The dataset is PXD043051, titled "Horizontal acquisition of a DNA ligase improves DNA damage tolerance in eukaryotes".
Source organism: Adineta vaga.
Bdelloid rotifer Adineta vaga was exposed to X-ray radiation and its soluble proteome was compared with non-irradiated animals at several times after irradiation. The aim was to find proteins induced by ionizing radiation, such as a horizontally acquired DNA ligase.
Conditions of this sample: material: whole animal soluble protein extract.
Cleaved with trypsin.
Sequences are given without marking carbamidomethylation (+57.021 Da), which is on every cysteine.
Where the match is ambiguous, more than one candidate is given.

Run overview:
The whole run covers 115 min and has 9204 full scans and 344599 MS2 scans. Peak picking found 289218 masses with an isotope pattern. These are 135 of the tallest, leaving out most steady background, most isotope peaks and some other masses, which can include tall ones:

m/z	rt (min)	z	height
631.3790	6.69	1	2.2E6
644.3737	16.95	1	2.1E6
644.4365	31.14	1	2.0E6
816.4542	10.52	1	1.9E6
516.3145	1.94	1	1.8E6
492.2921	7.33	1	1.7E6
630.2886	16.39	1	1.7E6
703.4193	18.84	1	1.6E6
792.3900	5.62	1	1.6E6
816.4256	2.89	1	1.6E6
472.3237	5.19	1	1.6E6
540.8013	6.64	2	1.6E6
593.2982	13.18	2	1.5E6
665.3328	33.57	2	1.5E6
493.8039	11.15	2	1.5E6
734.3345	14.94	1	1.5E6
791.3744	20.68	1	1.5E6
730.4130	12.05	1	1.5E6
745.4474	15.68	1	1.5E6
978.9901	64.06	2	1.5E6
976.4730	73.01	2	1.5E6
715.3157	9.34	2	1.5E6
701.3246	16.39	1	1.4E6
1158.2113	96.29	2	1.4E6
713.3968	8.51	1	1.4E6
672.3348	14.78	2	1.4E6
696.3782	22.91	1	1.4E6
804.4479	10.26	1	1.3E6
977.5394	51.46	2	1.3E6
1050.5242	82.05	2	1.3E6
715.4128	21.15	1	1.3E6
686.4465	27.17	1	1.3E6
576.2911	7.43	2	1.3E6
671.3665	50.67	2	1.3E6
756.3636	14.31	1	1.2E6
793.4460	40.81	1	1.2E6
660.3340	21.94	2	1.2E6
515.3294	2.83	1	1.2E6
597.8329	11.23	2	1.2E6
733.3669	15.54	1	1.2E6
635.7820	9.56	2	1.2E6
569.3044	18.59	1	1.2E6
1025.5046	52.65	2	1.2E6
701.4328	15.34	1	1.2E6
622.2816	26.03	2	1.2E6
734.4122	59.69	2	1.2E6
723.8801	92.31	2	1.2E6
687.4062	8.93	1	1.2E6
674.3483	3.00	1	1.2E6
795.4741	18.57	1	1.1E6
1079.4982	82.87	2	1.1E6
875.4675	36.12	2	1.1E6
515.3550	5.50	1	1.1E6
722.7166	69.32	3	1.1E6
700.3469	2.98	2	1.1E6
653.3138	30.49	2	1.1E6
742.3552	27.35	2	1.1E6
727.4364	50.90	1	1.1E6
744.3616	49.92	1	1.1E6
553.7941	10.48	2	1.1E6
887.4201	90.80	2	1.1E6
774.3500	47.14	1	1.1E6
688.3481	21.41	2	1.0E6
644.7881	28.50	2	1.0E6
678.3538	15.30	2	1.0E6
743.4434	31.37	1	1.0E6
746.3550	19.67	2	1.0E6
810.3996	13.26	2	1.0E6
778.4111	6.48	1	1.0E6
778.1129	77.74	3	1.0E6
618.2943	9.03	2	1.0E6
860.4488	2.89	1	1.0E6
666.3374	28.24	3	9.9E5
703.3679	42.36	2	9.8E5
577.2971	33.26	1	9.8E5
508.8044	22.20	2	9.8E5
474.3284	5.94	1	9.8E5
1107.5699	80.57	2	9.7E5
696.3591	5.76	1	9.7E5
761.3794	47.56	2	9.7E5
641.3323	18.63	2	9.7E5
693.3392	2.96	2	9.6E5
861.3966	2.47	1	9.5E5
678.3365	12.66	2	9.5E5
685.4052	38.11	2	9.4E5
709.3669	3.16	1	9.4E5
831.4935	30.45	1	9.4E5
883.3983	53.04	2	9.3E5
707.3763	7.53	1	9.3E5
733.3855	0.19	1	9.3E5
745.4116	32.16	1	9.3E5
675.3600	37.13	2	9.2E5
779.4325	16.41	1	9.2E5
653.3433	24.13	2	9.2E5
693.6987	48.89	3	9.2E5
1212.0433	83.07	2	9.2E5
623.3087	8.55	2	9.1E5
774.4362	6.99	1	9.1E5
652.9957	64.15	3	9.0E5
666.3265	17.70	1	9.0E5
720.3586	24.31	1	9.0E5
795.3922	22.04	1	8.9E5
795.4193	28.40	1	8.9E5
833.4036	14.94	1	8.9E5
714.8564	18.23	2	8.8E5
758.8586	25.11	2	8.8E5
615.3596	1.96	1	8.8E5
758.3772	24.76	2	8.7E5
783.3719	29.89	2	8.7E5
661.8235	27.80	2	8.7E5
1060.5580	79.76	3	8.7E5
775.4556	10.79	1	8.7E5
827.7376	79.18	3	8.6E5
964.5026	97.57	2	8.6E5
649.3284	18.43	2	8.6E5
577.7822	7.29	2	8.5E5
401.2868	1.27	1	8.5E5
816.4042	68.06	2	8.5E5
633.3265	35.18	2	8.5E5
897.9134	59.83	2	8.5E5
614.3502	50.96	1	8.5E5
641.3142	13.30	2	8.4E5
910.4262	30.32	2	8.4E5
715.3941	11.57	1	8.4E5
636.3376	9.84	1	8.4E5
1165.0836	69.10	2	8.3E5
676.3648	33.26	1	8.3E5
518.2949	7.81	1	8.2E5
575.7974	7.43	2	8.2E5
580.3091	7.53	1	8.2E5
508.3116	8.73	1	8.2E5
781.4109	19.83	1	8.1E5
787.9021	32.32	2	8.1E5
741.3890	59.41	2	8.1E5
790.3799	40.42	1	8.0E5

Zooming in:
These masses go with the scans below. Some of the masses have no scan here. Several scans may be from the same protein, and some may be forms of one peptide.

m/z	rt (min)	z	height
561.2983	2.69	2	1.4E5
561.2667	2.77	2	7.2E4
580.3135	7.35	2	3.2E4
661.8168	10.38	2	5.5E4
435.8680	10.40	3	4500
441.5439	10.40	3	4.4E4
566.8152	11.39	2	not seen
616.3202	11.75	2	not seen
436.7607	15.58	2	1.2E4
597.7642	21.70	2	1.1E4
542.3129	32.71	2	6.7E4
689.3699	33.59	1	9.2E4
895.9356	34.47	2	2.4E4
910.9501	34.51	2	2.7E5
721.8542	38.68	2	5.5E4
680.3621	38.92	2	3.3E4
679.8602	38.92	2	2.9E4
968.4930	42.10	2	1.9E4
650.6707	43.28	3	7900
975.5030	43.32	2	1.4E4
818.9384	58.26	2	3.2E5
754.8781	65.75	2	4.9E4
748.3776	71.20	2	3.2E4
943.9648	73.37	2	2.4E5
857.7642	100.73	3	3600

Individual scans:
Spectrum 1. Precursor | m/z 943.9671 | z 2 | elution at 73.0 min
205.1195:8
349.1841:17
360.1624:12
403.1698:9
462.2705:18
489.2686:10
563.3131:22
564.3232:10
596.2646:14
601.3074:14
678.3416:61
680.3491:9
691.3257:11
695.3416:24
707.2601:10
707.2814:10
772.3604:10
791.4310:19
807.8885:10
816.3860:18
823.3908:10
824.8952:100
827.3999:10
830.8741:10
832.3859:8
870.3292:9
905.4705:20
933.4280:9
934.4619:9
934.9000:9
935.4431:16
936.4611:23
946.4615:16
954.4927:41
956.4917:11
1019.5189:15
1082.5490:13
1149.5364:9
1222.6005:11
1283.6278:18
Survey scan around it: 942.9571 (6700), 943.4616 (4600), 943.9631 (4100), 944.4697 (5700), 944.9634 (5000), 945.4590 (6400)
Call: VIDFESNQYLDTISSR
Conf.: 99%
Close rivals: n/a
Protein: Uncharacterized protein (EDS130_LOCUS7159, A0A813W9T7, Adineta ricciae)
Fragment annotation: y6 at 678.3416 | y8 at 954.4927 | y8-H2O at 936.4611 | y5 at 563.3131 | y7 at 791.4310 | y11 at 1283.6278 | y4 at 462.2705 | y3 at 349.1841 | prec-NH3++ at 935.4431 | y9 at 1082.5490 | b6 at 691.3257 | b8 at 933.4280
Another precursor seems to contribute: LMDMSEYNPLVEEYR, 2+, precursor 944.93. Ions: b3 at 360.1624 | y4 at 596.2646 | y5 at 695.3416 | y7 at 905.4705 | y8 at 1019.5189

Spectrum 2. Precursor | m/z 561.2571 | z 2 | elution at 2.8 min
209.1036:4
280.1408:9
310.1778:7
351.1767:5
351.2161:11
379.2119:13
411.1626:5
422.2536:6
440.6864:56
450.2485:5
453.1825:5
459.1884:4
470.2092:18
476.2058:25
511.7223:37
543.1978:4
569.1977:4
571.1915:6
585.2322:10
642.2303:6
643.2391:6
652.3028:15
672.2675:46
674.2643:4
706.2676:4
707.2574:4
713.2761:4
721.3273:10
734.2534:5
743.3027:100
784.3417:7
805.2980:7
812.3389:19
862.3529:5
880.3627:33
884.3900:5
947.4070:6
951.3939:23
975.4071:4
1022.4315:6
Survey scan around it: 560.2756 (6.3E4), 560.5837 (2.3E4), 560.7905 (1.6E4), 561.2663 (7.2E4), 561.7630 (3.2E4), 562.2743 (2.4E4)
Call: VAAHASDCYK
Conf.: 99%
Close rivals: n/a
Protein: BRO1 domain-containing protein (XAT740_LOCUS44689, A0A815YN36, Adineta ricciae)
Fragment annotation: y6 at 743.3027 | y7++ at 440.6864 | y5 at 672.2675 | y9++ at 511.7223 | y7 at 880.3627 | y8++ at 476.2058 | y8 at 951.3939 | b8 at 812.3389 | y3 at 470.2092 | b7 at 652.3028 | b4 at 379.2119 | a4 at 351.2161 | y4 at 585.2322 | internal AAH at 280.1408 | y2 at 310.1778 | a8 at 784.3417 | y9 at 1022.4315 | a9 at 947.4070 | a5 at 422.2536 | internal HASD at 411.1626 | y7-H2O at 862.3529 | internal AAHA at 351.1767 | y3-NH3 at 453.1825 | b5 at 450.2485 | internal AH at 209.1036 | b9 at 975.4071

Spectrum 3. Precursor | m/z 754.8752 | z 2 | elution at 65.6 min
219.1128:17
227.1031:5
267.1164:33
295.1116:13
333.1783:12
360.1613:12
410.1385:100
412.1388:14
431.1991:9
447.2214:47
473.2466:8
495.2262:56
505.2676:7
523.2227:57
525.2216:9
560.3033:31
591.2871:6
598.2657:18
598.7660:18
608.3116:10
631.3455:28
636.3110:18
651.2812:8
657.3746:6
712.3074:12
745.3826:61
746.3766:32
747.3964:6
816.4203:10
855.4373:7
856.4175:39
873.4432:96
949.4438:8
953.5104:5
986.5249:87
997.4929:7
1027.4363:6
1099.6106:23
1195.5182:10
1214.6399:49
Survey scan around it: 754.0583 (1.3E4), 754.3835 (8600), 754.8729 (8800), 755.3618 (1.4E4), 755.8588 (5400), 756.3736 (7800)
Call: YMDIIQNAINADK
Conf.: 99%
Close rivals: n/a
Protein: BRO1 domain-containing protein (XAT740_LOCUS44689, A0A815YN36, Adineta ricciae)
Fragment annotation: b3 at 410.1385 | y8 at 873.4432 | y9 at 986.5249 | y7 at 745.3826 | b4 at 523.2227 | a4 at 495.2262 | y11 at 1214.6399 | y4 at 447.2214 | y8-NH3 at 856.4175 | a2 at 267.1164 | y5 at 560.3033 | y6 at 631.3455 | y10 at 1099.6106 | b5 at 636.3110 | b2 at 295.1116 | internal MDI at 360.1613 | y3 at 333.1783 | a5 at 608.3116 | internal MDII at 473.2466 | b8 at 949.4438 | y8-H2O at 855.4373

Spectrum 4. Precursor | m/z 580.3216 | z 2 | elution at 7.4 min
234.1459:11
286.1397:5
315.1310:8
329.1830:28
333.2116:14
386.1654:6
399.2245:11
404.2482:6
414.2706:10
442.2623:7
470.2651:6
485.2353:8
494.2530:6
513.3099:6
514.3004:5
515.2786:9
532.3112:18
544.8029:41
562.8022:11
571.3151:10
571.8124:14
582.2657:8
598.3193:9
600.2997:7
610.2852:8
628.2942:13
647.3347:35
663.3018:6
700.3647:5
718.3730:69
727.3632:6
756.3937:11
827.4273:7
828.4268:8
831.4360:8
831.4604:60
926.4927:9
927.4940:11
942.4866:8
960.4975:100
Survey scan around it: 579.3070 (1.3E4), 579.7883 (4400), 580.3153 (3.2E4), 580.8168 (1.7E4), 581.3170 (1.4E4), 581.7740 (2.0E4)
Call: AKELADQAVSK
Conf.: 99%
Close rivals: n/a
Protein: BRO1 domain-containing protein (XAT740_LOCUS44689, A0A815YN36, Adineta ricciae)
Fragment annotation: y9 at 960.4975 | y7 at 718.3730 | y8 at 831.4604 | y10++ at 544.8029 | y6 at 647.3347 | b3 at 329.1830 | y5 at 532.3112 | prec-NH3++ at 571.8124 | y3 at 333.2116 | y2 at 234.1459 | b7 at 756.3937 | a4 at 414.2706 | prec-H2O++ at 571.3151 | y5-NH3 at 515.2786 | b9 at 926.4927 | y9-H2O at 942.4866 | internal ADQ at 315.1310 | b4 at 442.2623 | b8 at 827.4273 | internal ADQA at 386.1654 | y4 at 404.2482 | b5 at 513.3099 | y5-H2O at 514.3004 | y7-H2O at 700.3647

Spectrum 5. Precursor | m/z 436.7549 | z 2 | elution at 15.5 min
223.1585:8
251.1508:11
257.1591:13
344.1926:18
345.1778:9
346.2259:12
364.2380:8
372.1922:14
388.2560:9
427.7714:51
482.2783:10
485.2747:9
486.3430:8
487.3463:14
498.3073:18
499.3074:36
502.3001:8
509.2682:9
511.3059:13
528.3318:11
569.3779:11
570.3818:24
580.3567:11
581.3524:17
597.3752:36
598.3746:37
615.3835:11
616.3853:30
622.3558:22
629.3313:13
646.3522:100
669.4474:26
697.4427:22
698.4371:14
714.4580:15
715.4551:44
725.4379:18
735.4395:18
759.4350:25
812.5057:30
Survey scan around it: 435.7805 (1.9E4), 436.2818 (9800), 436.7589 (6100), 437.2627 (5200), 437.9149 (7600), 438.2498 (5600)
Call: HLLFQSK
Conf.: 35%
Close rivals: HLIFQSK (35%)
Leucine and isoleucine cannot be told apart here.
Protein: BRO1 domain-containing protein (XAT740_LOCUS44689, A0A815YN36, Adineta ricciae), if the peptide is right
Fragment annotation for the first candidate: y5 at 622.3558 | y3-H2O at 344.1926 | y6 at 735.4395 | b4 at 511.3059 | b3-H2O at 346.2259 | b2 at 251.1508 | y4 at 509.2682 | y3-NH3 at 345.1778 | b3 at 364.2380 | a2 at 223.1585

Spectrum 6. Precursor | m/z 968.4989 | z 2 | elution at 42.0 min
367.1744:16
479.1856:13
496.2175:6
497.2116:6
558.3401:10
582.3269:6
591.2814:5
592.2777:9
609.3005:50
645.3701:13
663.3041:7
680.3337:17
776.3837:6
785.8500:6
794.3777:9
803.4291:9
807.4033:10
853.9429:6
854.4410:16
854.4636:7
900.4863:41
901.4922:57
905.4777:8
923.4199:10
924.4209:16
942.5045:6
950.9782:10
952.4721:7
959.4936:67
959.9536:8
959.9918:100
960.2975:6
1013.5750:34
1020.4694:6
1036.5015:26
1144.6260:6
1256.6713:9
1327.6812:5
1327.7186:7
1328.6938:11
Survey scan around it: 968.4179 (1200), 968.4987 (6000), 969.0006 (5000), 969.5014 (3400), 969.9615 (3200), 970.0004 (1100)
Call: QTHEIANELPSASAAGALR
Conf.: 99%
Close rivals: n/a
Protein: BRO1 domain-containing protein (XAT740_LOCUS44689, A0A815YN36, Adineta ricciae)
Fragment annotation: prec-NH3++ at 959.9918 | prec-H2O++ at 959.4936 | b5 at 609.3005 | y10 at 900.4863 | y11 at 1013.5750 | b9 at 1036.5015 | b6 at 680.3337 | b3 at 367.1744 | y7 at 645.3701 | b4-NH3 at 479.1856 | b8 at 923.4199 | y6 at 558.3401 | b7 at 794.3777 | y13 at 1256.6713 | y9 at 803.4291 | b5-NH3 at 592.2777 | b6-NH3 at 663.3041 | b4 at 496.2175 | y17++ at 853.9429 | b7-H2O at 776.3837 | y14 at 1327.6812 | b5-H2O at 591.2814

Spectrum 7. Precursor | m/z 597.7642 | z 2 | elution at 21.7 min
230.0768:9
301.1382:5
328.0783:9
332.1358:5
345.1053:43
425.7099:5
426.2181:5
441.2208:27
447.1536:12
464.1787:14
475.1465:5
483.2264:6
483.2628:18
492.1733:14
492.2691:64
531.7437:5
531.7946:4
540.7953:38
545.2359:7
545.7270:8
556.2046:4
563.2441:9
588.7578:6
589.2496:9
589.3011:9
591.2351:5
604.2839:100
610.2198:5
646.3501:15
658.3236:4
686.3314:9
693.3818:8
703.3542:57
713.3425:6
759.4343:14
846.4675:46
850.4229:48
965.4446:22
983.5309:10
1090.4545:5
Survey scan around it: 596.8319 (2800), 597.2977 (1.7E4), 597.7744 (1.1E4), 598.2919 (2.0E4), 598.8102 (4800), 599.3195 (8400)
Call: DNDFVYHER
Conf.: 99%
Close rivals: n/a
Protein: BRO1 domain-containing protein (XAT740_LOCUS44689, A0A815YN36, Adineta ricciae)
Fragment annotation: y4 at 604.2839 | y5 at 703.3542 | y6 at 850.4229 | b3 at 345.1053 | y3 at 441.2208 | y7 at 965.4446 | a4 at 464.1787 | b4 at 492.1733 | prec-NH3++ at 589.2496 | b3-NH3 at 328.0783 | y5-NH3 at 686.3314 | b2 at 230.0768 | a5 at 563.2441 | y7++ at 483.2264 | prec-H2O++ at 588.7578 | y8-NH3++ at 531.7437 | y6++ at 425.7099 | b4-NH3 at 475.1465 | b5 at 591.2351

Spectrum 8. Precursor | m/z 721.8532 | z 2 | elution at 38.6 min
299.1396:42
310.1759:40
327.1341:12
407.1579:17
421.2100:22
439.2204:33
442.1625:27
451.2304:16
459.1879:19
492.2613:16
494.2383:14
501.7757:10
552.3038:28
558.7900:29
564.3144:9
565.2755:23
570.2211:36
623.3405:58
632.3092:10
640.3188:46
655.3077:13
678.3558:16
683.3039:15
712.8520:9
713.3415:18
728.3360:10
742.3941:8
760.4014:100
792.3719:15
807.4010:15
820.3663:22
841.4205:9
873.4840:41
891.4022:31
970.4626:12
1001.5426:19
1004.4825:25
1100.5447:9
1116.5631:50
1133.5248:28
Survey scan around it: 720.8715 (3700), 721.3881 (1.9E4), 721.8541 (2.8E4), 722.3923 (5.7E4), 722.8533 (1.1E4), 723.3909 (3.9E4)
Call: YYDQLHAIEYK
Conf.: 99%
Close rivals: n/a
Protein: BRO1 domain-containing protein (XAT740_LOCUS44689, A0A815YN36, Adineta ricciae)
Fragment annotation: y6 at 760.4014 | y5 at 623.3405 | y9 at 1116.5631 | y10++ at 640.3188 | a2 at 299.1396 | y7 at 873.4840 | y2 at 310.1759 | b4 at 570.2211 | y3 at 439.2204 | b7 at 891.4022 | y9++ at 558.7900 | b9 at 1133.5248 | y4 at 552.3038 | b3 at 442.1625 | b8 at 1004.4825 | y3-H2O at 421.2100 | b6 at 820.3663 | y8 at 1001.5426 | prec-NH3++ at 713.3415 | internal YDQ at 407.1579 | internal HAIE at 451.2304 | a6 at 792.3719 | b5 at 683.3039 | b8-NH3++ at 494.2383 | a5 at 655.3077 | b2 at 327.1341 | prec-H2O++ at 712.8520 | y6-H2O at 742.3941

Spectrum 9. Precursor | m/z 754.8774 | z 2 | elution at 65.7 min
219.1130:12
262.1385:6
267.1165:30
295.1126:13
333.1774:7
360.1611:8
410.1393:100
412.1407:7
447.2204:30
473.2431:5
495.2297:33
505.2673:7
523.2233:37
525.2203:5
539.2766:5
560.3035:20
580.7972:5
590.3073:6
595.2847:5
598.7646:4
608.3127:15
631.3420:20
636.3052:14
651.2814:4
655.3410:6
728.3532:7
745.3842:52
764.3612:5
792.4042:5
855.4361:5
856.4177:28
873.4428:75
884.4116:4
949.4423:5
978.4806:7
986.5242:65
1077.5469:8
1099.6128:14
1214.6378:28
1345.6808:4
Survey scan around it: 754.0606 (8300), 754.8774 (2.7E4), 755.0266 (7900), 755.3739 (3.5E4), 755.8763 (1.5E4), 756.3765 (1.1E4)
The same precursor as scan 3 and at about the same time. The peaks in common include that scan's y4, y5, y6, y7, y8, y9, y10 and y11.
Call: YMDIIQNAINADK
Conf.: 99%
Close rivals: n/a
Protein: BRO1 domain-containing protein (XAT740_LOCUS44689, A0A815YN36, Adineta ricciae)
Fragment annotation: b3 at 410.1393 | y8 at 873.4428 | y9 at 986.5242 | y7 at 745.3842 | b4 at 523.2233 | a4 at 495.2297 | a2 at 267.1165 | y4 at 447.2204 | y11 at 1214.6378 | y8-NH3 at 856.4177 | y6 at 631.3420 | y5 at 560.3035 | a5 at 608.3127 | y10 at 1099.6128 | b5 at 636.3052 | b2 at 295.1126 | internal MDI at 360.1611 | y3 at 333.1774 | y7-NH3 at 728.3532 | y2 at 262.1385 | y8-H2O at 855.4361 | b8 at 949.4423 | internal MDII at 473.2431 | b6 at 764.3612 | y12 at 1345.6808

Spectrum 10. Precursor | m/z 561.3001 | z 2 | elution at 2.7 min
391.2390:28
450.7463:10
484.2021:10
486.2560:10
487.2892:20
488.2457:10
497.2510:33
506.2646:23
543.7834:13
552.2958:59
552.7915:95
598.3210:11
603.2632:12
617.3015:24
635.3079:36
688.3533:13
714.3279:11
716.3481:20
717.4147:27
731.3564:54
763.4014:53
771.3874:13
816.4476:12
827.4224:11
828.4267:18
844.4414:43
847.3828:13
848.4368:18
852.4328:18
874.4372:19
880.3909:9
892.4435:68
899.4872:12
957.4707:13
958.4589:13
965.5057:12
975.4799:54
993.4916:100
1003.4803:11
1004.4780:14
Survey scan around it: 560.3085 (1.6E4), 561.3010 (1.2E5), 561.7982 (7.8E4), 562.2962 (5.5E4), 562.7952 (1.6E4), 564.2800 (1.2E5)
Call: KTEKEDLMK
Conf.: 99%
Close rivals: n/a
Protein: BRO1 domain-containing protein (XAT740_LOCUS44689, A0A815YN36, Adineta ricciae)
Fragment annotation: y8 at 993.4916 | y7 at 892.4435 | prec-H2O++ at 552.2958 | b6 at 731.3564 | b8 at 975.4799 | y6 at 763.4014 | b7 at 844.4414 | y5 at 635.3079 | y8++ at 497.2510 | y3 at 391.2390 | y5-H2O at 617.3015 | y4 at 506.2646 | b4 at 487.2892 | y7-H2O at 874.4372 | b8-H2O at 957.4707 | b8-NH3 at 958.4589 | a7 at 816.4476 | b7-NH3 at 827.4224 | b6-NH3 at 714.3279 | b5-H2O at 598.3210 | internal KEDL at 486.2560 | b8++ at 488.2457

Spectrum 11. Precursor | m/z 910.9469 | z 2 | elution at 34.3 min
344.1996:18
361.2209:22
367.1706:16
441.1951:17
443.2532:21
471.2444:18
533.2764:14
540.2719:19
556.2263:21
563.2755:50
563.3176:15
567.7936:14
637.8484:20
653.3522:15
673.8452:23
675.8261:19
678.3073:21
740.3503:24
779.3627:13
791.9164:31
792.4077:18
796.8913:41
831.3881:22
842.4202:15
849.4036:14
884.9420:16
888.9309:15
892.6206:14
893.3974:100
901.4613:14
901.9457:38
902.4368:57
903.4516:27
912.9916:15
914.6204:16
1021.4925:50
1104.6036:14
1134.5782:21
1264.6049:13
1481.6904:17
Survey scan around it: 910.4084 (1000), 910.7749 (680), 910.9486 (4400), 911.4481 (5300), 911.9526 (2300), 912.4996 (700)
Call: EVIESELKNTDSDSVR
Conf.: 99%
Close rivals: n/a
Protein: a variant or close relative of BRO1 domain-containing protein (XAT740_LOCUS44689, A0A815YN36, Adineta ricciae)
Fragment annotation: y8 at 893.3974 | prec-NH3++ at 902.4368 | y9 at 1021.4925 | y5 at 563.2755 | y14++ at 796.8913 | prec-H2O++ at 901.9457 | y13++ at 740.3503 | y3 at 361.2209 | y6 at 678.3073 | a4 at 443.2532 | y10 at 1134.5782 | b5-H2O at 540.2719 | y12++ at 675.8261 | b4 at 471.2444 | y3-NH3 at 344.1996 | y10++ at 567.7936 | y7 at 779.3627

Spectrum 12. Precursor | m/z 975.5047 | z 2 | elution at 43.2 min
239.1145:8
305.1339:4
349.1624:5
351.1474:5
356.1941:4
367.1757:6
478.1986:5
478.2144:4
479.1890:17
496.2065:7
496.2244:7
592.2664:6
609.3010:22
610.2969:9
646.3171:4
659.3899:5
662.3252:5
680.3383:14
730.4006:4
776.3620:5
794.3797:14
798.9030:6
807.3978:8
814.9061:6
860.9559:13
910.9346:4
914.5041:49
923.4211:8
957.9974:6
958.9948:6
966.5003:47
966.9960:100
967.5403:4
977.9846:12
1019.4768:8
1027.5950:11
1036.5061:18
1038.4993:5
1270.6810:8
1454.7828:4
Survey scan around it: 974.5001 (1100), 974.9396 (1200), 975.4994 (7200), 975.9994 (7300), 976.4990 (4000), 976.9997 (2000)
Relative to scan 6, this peptide measures about 14.01 Da heavier. Shared peaks include that scan's b3, b4, b5, b6, b7, b8 and b9. Shifted by that mass, divided by the ion's charge: that scan's y7 to 659.3899, y10 to 914.5041, y11 to 1027.5950, y13 to 1270.6810, y17++ to 860.9559.
Call: QTHEIANELPSASAAGALR(me)
Conf.: 80%
Close rivals: n/a
Protein: BRO1 domain-containing protein (XAT740_LOCUS44689, A0A815YN36, Adineta ricciae), if the peptide is right
Fragment annotation: prec-NH3++ at 966.9960 | y10 at 914.5041 | prec-H2O++ at 966.5003 | b5 at 609.3010 | b9 at 1036.5061 | b4-NH3 at 479.1890 | b6 at 680.3383 | b7 at 794.3797 | y17++ at 860.9559 | y11 at 1027.5950 | internal TH at 239.1145 | y13 at 1270.6810 | b8 at 923.4211 | b9-NH3 at 1019.4768 | b4 at 496.2065 | b5-NH3 at 592.2664 | b3 at 367.1757 | y7 at 659.3899 | b7-H2O at 776.3620 | b4-H2O at 478.1986 | b6-H2O at 662.3252 | b3-H2O at 349.1624 | b12++ at 646.3171 | y15 at 1454.7828

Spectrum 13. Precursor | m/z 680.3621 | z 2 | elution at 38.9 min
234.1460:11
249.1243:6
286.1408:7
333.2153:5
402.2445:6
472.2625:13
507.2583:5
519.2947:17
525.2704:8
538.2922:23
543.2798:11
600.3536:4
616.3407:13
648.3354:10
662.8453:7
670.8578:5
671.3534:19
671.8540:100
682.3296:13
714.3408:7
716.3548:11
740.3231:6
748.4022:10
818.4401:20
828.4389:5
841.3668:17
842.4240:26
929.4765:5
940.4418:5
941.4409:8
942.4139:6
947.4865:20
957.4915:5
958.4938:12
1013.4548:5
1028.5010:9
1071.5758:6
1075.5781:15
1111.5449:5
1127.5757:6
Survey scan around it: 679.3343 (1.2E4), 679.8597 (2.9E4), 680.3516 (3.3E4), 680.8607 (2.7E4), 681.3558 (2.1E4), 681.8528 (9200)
Call: RAEIMNIEINR at M+1
Conf.: 35%
Close rivals: n/a
Protein: BRO1 domain-containing protein (XAT740_LOCUS44689, A0A815YN36, Adineta ricciae), if the peptide is right
Fragment annotation: prec-NH3++ isotope at 671.8540 | prec-NH3++ at 671.3534 | b8 isotope at 958.4938 | b8-NH3 isotope at 941.4409 | y3 at 402.2445 | prec-H2O++ at 670.8578 | b7 at 828.4389 | b8 at 957.4915 | b8-NH3 at 940.4418

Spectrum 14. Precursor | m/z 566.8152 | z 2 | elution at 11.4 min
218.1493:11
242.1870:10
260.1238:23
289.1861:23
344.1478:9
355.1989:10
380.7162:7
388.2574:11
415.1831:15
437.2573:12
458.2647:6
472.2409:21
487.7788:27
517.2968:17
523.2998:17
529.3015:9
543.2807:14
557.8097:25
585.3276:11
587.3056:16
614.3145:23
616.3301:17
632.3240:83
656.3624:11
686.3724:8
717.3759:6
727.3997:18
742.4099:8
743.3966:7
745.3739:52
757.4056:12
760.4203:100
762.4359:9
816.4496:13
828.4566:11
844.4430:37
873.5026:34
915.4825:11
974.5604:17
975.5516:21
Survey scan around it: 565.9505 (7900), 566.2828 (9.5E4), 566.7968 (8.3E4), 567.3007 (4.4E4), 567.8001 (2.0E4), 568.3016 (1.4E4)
Call: SATLKDDIAAK
Conf.: 99%
Close rivals: n/a
Protein: BRO1 domain-containing protein (XAT740_LOCUS44689, A0A815YN36, Adineta ricciae)
Fragment annotation: y7 at 760.4203 | y6 at 632.3240 | b8 at 844.4430 | y8 at 873.5026 | y9++ at 487.7788 | prec-H2O++ at 557.8097 | y6-H2O at 614.3145 | y3 at 289.1861 | b3 at 260.1238 | internal LKDD at 472.2409 | y5 at 517.2968 | y9 at 974.5604 | y10++ at 523.2998 | b6 at 616.3301 | internal DDIA at 415.1831 | a8 at 816.4496 | y8++ at 437.2573 | y2 at 218.1493 | b9 at 915.4825 | internal LK at 242.1870 | b4-H2O at 355.1989 | internal DDI at 344.1478 | y7-H2O at 742.4099 | y7++ at 380.7162 | y7-NH3 at 743.3966 | internal TLKD at 458.2647

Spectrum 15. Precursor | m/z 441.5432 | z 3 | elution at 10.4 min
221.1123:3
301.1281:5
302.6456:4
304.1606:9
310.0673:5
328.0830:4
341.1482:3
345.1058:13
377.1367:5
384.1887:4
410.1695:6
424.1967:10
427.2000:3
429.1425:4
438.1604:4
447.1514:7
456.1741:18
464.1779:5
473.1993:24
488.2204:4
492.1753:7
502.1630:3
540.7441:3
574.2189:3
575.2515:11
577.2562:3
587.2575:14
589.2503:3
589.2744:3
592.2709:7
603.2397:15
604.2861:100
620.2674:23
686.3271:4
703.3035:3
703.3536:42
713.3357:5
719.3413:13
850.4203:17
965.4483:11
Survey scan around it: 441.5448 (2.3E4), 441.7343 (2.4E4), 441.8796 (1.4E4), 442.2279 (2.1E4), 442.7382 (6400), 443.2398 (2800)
Relative to scan 7, the neutral mass is about 128.09 Da heavier. The peaks in common include scan 7's y4, y5, y6 and y7. Shifted by that mass: scan 7's b3 to 473.1993 (b4 here), b4 to 620.2674 (b5 here), b5 to 719.3413 (b6 here).
Call: KDNDFVYHER
Conf.: 99%
Close rivals: n/a
Protein: BRO1 domain-containing protein (XAT740_LOCUS44689, A0A815YN36, Adineta ricciae)
Fragment annotation: y4 at 604.2861 | y5 at 703.3536 | b4 at 473.1993 | b5 at 620.2674 | b4-NH3 at 456.1741 | y6 at 850.4203 | b5-NH3 at 603.2397 | y4-NH3 at 587.2575 | b6 at 719.3413 | internal DND at 345.1058 | y7 at 965.4483 | y3-NH3 at 424.1967 | y2 at 304.1606 | a5 at 592.2709 | internal DNDF at 492.1753 | internal YH at 301.1281 | y4++ at 302.6456 | y5-NH3 at 686.3271 | b3-NH3 at 341.1482 | y9-NH3++ at 589.2503 | y3++ at 221.1123

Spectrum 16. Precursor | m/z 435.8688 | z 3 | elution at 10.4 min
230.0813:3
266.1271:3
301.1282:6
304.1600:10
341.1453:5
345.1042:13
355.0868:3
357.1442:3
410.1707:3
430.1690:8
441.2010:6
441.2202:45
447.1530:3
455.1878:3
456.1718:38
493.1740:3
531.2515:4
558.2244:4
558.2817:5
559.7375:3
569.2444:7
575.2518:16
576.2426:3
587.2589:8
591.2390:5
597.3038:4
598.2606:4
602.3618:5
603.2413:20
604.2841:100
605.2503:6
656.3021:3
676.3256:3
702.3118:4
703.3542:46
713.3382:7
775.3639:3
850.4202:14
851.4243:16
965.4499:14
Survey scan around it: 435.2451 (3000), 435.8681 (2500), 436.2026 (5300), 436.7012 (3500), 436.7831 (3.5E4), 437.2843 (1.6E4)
Compared with scan 15, the neutral mass is about 17.02 Da lighter. Recurring here: that scan's y2, y4, y5, y6 and y7. Shifted by that mass: that scan's b4 to 456.1718, b5 to 603.2413, b6 to 702.3118.
Call: KDN(-nh3)DFVYHER
Conf.: 70%
Close rivals: n/a
Protein: BRO1 domain-containing protein (XAT740_LOCUS44689, A0A815YN36, Adineta ricciae), if the peptide is right
Fragment annotation: y4 at 604.2841 | y5 at 703.3542 | y3 at 441.2202 | b4 at 456.1718 | b5 at 603.2413 | y6 at 850.4202 | y7 at 965.4499 | y2 at 304.1600 | internal YHE at 430.1690 | y4-NH3 at 587.2589 | internal YH at 301.1282 | b3 at 341.1453 | b6 at 702.3118

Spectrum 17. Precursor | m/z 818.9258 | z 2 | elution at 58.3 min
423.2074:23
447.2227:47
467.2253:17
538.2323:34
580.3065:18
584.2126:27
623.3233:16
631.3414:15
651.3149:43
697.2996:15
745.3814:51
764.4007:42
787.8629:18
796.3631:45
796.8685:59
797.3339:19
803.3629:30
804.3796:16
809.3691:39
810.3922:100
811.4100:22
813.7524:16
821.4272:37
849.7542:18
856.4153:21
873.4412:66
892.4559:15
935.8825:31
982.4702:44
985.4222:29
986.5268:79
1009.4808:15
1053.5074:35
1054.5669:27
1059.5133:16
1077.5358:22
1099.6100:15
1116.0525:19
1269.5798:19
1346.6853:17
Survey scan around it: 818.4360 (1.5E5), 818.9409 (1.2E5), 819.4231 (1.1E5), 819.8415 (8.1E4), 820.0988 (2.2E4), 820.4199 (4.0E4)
Compared with scan 9, this peptide measures about 128.10 Da heavier. Recurring here: that scan's y4, y6, y7, y8, y9 and y10. Moved by the same mass: that scan's b2 to 423.2074 (b3 here), b3 to 538.2323 (b4 here), b4 to 651.3149 (b5 here), b5 to 764.4007 (b6 here), b6 to 892.4559 (b7 here).
Call: KYMDIIQNAINADK
Conf.: 99%
Close rivals: n/a
Protein: BRO1 domain-containing protein (XAT740_LOCUS44689, A0A815YN36, Adineta ricciae)
Fragment annotation: y9 at 986.5268 | y8 at 873.4412 | y7 at 745.3814 | y4 at 447.2227 | b5 at 651.3149 | b6 at 764.4007 | b4 at 538.2323 | b3 at 423.2074 | b9 at 1077.5358 | y8-NH3 at 856.4153 | a5 at 623.3233 | b7 at 892.4559 | y6 at 631.3414 | y10 at 1099.6100

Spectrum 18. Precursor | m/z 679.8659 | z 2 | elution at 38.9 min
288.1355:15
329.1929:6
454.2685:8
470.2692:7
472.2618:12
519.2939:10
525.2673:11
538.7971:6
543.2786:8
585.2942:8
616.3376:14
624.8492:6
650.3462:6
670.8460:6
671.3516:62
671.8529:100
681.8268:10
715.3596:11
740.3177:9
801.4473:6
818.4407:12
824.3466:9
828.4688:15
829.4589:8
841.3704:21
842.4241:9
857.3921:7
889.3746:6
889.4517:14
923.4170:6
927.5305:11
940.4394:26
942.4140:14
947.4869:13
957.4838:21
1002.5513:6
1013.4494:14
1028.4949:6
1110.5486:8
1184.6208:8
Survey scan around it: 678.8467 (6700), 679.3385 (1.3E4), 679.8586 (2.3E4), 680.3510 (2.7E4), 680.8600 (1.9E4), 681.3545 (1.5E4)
Call: RAEIMNIEINR
Conf.: 99%
Close rivals: n/a
Protein: BRO1 domain-containing protein (XAT740_LOCUS44689, A0A815YN36, Adineta ricciae)
Fragment annotation: prec-NH3++ isotope at 671.8529 | prec-NH3++ at 671.3516 | b8-NH3 at 940.4394 | b8 at 957.4838 | y7 at 889.4517 | internal IMNI at 472.2618 | b6 at 715.3596 | b10 at 1184.6208 | b4 at 470.2692 | a3 at 329.1929 | y8 at 1002.5513 | prec-H2O++ at 670.8460
Another precursor seems to contribute: EGVKEGLEWVSK, 2+, precursor 680.86. Ions: y4 at 519.2939 | b5 at 543.2786 | y7 at 818.4407 | b8 at 842.4241 | y8 at 947.4869

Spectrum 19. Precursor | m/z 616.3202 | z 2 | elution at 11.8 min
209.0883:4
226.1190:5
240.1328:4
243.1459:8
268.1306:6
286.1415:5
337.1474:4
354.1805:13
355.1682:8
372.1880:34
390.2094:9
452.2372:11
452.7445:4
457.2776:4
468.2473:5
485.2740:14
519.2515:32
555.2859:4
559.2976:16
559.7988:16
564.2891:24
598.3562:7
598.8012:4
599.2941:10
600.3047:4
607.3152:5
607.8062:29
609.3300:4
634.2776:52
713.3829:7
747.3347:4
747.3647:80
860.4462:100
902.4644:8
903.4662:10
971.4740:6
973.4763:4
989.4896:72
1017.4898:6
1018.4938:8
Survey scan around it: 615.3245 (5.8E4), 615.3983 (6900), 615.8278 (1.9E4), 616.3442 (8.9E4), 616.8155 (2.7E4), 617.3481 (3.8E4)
Call: NKEILDETNR
Conf.: 99%
Close rivals: n/a
Protein: BRO1 domain-containing protein (XAT740_LOCUS44689, A0A815YN36, Adineta ricciae)
Fragment annotation: y7 at 860.4462 | y6 at 747.3647 | y8 at 989.4896 | y5 at 634.2776 | b3 at 372.1880 | y4 at 519.2515 | prec-NH3++ at 607.8062 | y9++ isotope at 559.7988 | y9++ at 559.2976 | b4 at 485.2740 | b3-H2O at 354.1805 | y3 at 390.2094 | b2 at 243.1459 | b6 at 713.3829 | b5 at 598.3562 | y8-H2O at 971.4740 | prec-H2O++ at 607.3152 | b2-NH3 at 226.1190 | b4-NH3 at 468.2473 | a4 at 457.2776

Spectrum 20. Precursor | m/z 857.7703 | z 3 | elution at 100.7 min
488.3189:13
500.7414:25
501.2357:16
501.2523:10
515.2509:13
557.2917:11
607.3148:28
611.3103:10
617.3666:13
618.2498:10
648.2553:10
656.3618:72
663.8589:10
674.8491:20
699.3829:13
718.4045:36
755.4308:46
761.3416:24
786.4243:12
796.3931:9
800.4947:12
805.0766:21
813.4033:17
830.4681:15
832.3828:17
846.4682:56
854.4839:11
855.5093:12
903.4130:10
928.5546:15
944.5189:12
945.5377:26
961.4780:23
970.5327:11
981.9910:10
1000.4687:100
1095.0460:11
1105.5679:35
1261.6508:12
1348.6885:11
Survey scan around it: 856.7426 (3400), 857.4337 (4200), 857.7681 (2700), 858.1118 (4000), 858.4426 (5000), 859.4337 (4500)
Call: EATNVLNAFLASLNLPAAIEDS(fo)GGR
Conf.: 35%
Close rivals: n/a
Protein: BRO1 domain-containing protein (XAT740_LOCUS44689, A0A815YN36, Adineta ricciae), if the peptide is right
Fragment annotation: y10 at 1000.4687 | y10++ at 500.7414 | y7 at 761.3416 | b8 at 813.4033 | y8 at 832.3828 | b5 at 515.2509 | y6 at 648.2553 | b6-NH3 at 611.3103 | y9 at 903.4130 | b8-NH3 at 796.3931

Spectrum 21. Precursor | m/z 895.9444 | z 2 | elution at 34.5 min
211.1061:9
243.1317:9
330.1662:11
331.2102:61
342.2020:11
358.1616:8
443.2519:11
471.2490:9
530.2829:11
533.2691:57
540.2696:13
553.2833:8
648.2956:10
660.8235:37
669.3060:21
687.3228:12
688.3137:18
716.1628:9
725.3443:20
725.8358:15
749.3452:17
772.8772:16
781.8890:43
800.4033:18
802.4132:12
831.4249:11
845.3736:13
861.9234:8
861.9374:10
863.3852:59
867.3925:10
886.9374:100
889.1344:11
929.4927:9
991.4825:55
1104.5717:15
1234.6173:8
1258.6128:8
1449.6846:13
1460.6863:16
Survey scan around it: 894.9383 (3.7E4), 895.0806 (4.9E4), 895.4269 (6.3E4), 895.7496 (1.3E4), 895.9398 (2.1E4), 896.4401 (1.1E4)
Call: EVIESELKNTDSDGVR
Conf.: 99%
Close rivals: n/a
Protein: BRO1 domain-containing protein (XAT740_LOCUS44689, A0A815YN36, Adineta ricciae)
Fragment annotation: prec-H2O++ at 886.9374 | y3 at 331.2102 | y8 at 863.3852 | y5 at 533.2691 | y9 at 991.4825 | y14++ at 781.8890 | y12++ at 660.8235 | b6-H2O at 669.3060 | y13++ at 725.3443 | b7 at 800.4033 | y7 at 749.3452 | b13 at 1460.6863 | y14-H2O++ at 772.8772 | y10 at 1104.5717 | y8-H2O at 845.3736 | b5-H2O at 540.2696 | y13 at 1449.6846 | b6 at 687.3228 | y15++ at 831.4249 | b3 at 342.2020 | a4 at 443.2519 | internal IES at 330.1662 | y6 at 648.2956 | b2-H2O at 211.1061 | b4 at 471.2490 | b11 at 1258.6128

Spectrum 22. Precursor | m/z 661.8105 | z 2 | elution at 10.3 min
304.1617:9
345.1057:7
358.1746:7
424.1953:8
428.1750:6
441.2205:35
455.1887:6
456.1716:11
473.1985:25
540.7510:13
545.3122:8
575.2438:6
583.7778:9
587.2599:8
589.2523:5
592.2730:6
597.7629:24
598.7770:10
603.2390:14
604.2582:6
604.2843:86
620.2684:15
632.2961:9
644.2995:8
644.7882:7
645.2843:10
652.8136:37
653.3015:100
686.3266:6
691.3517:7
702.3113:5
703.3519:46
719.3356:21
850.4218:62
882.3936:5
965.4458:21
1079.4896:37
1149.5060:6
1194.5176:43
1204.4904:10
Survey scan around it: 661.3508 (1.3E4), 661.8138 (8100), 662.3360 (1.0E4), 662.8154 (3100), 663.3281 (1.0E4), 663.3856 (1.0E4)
The same neutral mass as scan 15, at another charge and at about the same time. Shared peaks include that scan's b4, b5, b6, y2, y4, y5, y6 and y7.
Call: KDNDFVYHER
Conf.: 99%
Close rivals: n/a
Protein: BRO1 domain-containing protein (XAT740_LOCUS44689, A0A815YN36, Adineta ricciae)
Fragment annotation: prec-NH3++ at 653.3015 | y4 at 604.2843 | y6 at 850.4218 | y5 at 703.3519 | y9 at 1194.5176 | y8 at 1079.4896 | y3 at 441.2205 | b4 at 473.1985 | y9++ at 597.7629 | y7 at 965.4458 | b6 at 719.3356 | b5 at 620.2684 | b5-NH3 at 603.2390 | b4-NH3 at 456.1716 | y2 at 304.1617 | y4-NH3 at 587.2599 | y3-NH3 at 424.1953 | internal DND at 345.1057 | b3 at 358.1746 | b4-H2O at 455.1887 | a5 at 592.2730 | y5-NH3 at 686.3266 | b6-NH3 at 702.3113 | b7 at 882.3936 | y9-NH3++ at 589.2523

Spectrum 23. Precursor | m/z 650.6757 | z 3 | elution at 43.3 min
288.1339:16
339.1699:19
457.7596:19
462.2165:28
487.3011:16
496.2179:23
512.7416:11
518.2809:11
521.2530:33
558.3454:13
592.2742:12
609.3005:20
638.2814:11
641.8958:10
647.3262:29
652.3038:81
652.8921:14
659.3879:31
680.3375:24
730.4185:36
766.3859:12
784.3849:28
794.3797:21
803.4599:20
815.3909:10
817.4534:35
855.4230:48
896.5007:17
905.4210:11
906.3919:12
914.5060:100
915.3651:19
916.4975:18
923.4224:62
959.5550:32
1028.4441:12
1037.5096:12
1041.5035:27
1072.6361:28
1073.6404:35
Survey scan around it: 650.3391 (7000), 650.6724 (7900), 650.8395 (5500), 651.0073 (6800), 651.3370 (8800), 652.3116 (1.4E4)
Call: unassigned

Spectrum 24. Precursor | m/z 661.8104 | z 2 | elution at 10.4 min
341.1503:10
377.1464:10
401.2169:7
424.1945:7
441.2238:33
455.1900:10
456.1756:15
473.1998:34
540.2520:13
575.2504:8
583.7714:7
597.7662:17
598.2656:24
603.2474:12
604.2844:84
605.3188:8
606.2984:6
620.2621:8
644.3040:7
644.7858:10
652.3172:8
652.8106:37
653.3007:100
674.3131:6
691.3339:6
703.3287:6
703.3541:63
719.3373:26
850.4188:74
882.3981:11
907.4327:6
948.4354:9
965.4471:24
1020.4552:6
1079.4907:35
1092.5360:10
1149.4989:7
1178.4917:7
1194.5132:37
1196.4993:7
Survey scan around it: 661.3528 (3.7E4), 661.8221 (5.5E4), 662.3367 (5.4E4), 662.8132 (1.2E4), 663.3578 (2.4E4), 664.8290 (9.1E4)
The same precursor as scan 22 and at about the same time. Recurring here: scan 22's y3, y4, y5, y6, y7, y8, y9 and y9++.
Call: KDNDFVYHER
Conf.: 99%
Close rivals: n/a
Protein: BRO1 domain-containing protein (XAT740_LOCUS44689, A0A815YN36, Adineta ricciae)
Fragment annotation: prec-NH3++ at 653.3007 | y4 at 604.2844 | y6 at 850.4188 | y5 at 703.3541 | y9 at 1194.5132 | prec-H2O++ at 652.8106 | y8 at 1079.4907 | b4 at 473.1998 | y3 at 441.2238 | b6 at 719.3373 | y9++ isotope at 598.2656 | y7 at 965.4471 | y9++ at 597.7662 | b4-NH3 at 456.1756 | y8++ at 540.2520 | b5-NH3 at 603.2474 | b7 at 882.3981 | internal NDF at 377.1464 | b4-H2O at 455.1900 | b3-NH3 at 341.1503 | y7-NH3 at 948.4354 | b5 at 620.2621 | y3-NH3 at 424.1945

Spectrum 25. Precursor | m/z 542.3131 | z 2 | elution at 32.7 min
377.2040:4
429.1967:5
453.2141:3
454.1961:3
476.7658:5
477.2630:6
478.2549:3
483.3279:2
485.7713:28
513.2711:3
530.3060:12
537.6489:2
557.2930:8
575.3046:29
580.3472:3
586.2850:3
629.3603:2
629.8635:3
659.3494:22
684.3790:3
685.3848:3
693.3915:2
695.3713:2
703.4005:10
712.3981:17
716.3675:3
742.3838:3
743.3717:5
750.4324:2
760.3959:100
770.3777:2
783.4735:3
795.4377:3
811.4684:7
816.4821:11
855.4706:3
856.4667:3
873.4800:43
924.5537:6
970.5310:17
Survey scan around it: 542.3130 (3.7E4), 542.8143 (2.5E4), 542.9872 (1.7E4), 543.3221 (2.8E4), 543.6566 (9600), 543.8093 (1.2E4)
Call: LPITENQIR
Conf.: 99%
Close rivals: n/a
Protein: BRO1 domain-containing protein (XAT740_LOCUS44689, A0A815YN36, Adineta ricciae)
Fragment annotation: y6 at 760.3959 | y7 at 873.4800 | y8++ at 485.7713 | y5 at 659.3494 | y8 at 970.5310 | y4 at 530.3060 | y8-H2O++ isotope at 477.2630 | y8-H2O++ at 476.7658 | y6-NH3 at 743.3717 | y6-H2O at 742.3838 | y7-H2O at 855.4706
Another precursor seems to contribute: KLQLNDVIKPTTEK, 3+, precursor 542.99. Ions: y3 at 377.2040 | y4 at 478.2549 | b4 at 483.3279 | y5 at 575.3046 | y6 at 703.4005 | b6 at 712.3981 | b7 at 811.4684 | y7 at 816.4821 | b8 at 924.5537

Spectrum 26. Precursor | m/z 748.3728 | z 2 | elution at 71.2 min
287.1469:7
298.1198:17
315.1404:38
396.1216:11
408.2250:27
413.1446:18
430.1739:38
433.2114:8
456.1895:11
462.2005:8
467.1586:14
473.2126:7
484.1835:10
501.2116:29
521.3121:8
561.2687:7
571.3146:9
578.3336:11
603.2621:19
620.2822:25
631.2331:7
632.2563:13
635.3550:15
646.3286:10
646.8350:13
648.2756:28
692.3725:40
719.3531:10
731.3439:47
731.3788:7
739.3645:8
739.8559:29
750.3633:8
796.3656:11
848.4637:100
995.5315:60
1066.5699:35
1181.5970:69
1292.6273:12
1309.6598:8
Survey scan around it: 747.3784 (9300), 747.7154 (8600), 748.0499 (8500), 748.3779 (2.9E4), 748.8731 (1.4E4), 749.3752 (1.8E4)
Call: WQDAFVGGGGLFGGK
Conf.: 99%
Close rivals: n/a
Protein: BRO1 domain-containing protein (XAT740_LOCUS44689, A0A815YN36, Adineta ricciae)
Fragment annotation: y10 at 848.4637 | y13 at 1181.5970 | y11 at 995.5315 | y8 at 692.3725 | b2 at 315.1404 | b3 at 430.1739 | y12 at 1066.5699 | b4 at 501.2116 | prec-NH3++ at 739.8559 | b5 at 648.2756 | y4 at 408.2250 | a5 at 620.2822 | b3-NH3 at 413.1446 | b2-NH3 at 298.1198 | y7 at 635.3550 | y14-H2O++ isotope at 646.8350 | b13 at 1292.6273 | y6 at 578.3336 | b4-NH3 at 484.1835 | y14-H2O++ at 646.3286 | y14 at 1309.6598 | y5 at 521.3121 | internal QDAF at 462.2005 | internal DAFV at 433.2114 | prec-H2O++ at 739.3645 | a4 at 473.2126 | a2 at 287.1469

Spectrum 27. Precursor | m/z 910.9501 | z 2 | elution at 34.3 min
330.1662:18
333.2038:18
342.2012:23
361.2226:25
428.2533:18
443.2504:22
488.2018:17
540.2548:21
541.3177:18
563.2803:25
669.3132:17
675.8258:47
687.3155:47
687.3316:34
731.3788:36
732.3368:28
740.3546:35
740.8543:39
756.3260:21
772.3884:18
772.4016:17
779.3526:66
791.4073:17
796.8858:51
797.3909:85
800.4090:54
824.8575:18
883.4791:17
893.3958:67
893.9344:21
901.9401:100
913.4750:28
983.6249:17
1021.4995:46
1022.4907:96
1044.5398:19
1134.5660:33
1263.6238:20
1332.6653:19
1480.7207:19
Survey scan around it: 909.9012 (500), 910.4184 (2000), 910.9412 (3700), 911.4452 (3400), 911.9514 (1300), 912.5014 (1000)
The same precursor as scan 11 and at about the same time. Recurring here: scan 11's y5, y7, y8, y9, y10, y12++, y13++ and y14++.
Call: EVIESELKNTDSDSVR
Conf.: 99%
Close rivals: n/a
Protein: a variant or close relative of BRO1 domain-containing protein (XAT740_LOCUS44689, A0A815YN36, Adineta ricciae)
Fragment annotation: prec-H2O++ at 901.9401 | y14++ isotope at 797.3909 | y8 at 893.3958 | y7 at 779.3526 | b7 at 800.4090 | y14++ at 796.8858 | y12++ at 675.8258 | b6 at 687.3155 | y9 at 1021.4995 | y13++ isotope at 740.8543 | y13++ at 740.3546 | y10 at 1134.5660 | y3 at 361.2226 | y5 at 563.2803 | b3 at 342.2012 | y11 at 1263.6238 | y12-H2O at 1332.6653 | internal IES at 330.1662 | b6-H2O at 669.3132

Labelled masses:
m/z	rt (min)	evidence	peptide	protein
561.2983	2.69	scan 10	KTEKEDLMK	BRO1 domain-containing protein (A0A815YN36)
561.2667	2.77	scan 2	VAAHASDCYK	BRO1 domain-containing protein (A0A815YN36)
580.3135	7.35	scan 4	AKELADQAVSK	BRO1 domain-containing protein (A0A815YN36)
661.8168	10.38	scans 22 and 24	KDNDFVYHER	BRO1 domain-containing protein (A0A815YN36)
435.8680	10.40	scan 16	KDN(-nh3)DFVYHER (uncertain)	BRO1 domain-containing protein (A0A815YN36), if the peptide is right
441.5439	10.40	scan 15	KDNDFVYHER	BRO1 domain-containing protein (A0A815YN36)
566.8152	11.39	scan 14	SATLKDDIAAK	BRO1 domain-containing protein (A0A815YN36)
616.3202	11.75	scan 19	NKEILDETNR	BRO1 domain-containing protein (A0A815YN36)
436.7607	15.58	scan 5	HLLFQSK (only a guess)	BRO1 domain-containing protein (A0A815YN36), if the peptide is right
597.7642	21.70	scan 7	DNDFVYHER	BRO1 domain-containing protein (A0A815YN36)
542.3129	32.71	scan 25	LPITENQIR	BRO1 domain-containing protein (A0A815YN36)
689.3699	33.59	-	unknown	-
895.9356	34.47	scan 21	EVIESELKNTDSDGVR	BRO1 domain-containing protein (A0A815YN36)
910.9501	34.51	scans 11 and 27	EVIESELKNTDSDSVR	a variant or close relative of BRO1 domain-containing protein (A0A815YN36)
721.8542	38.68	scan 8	YYDQLHAIEYK	BRO1 domain-containing protein (A0A815YN36)
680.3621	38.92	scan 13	RAEIMNIEINR at M+1 (only a guess)	BRO1 domain-containing protein (A0A815YN36), if the peptide is right
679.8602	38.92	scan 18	RAEIMNIEINR	BRO1 domain-containing protein (A0A815YN36)
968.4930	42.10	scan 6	QTHEIANELPSASAAGALR	BRO1 domain-containing protein (A0A815YN36)
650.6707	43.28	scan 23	unknown	-
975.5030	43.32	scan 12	QTHEIANELPSASAAGALR(me) (uncertain)	BRO1 domain-containing protein (A0A815YN36), if the peptide is right
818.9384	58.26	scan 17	KYMDIIQNAINADK	BRO1 domain-containing protein (A0A815YN36)
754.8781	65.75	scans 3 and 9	YMDIIQNAINADK	BRO1 domain-containing protein (A0A815YN36)
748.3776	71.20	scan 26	WQDAFVGGGGLFGGK	BRO1 domain-containing protein (A0A815YN36)
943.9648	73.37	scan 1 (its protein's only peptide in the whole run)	VIDFESNQYLDTISSR	Uncharacterized protein (A0A813W9T7) (rests on one peptide)
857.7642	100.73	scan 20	EATNVLNAFLASLNLPAAIEDS(fo)GGR (only a guess)	BRO1 domain-containing protein (A0A815YN36), if the peptide is right

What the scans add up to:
- Scans 2, 3, 4, 6, 7, 8, 9, 10, 11, 14, 15, 17, 18, 19, 21, 22, 24, 25, 26 and 27: 16 peptides of BRO1 domain-containing protein (XAT740_LOCUS44689, A0A815YN36, Adineta ricciae) or of its close relatives. Scans 5, 12, 13, 16 and 20 may belong here too.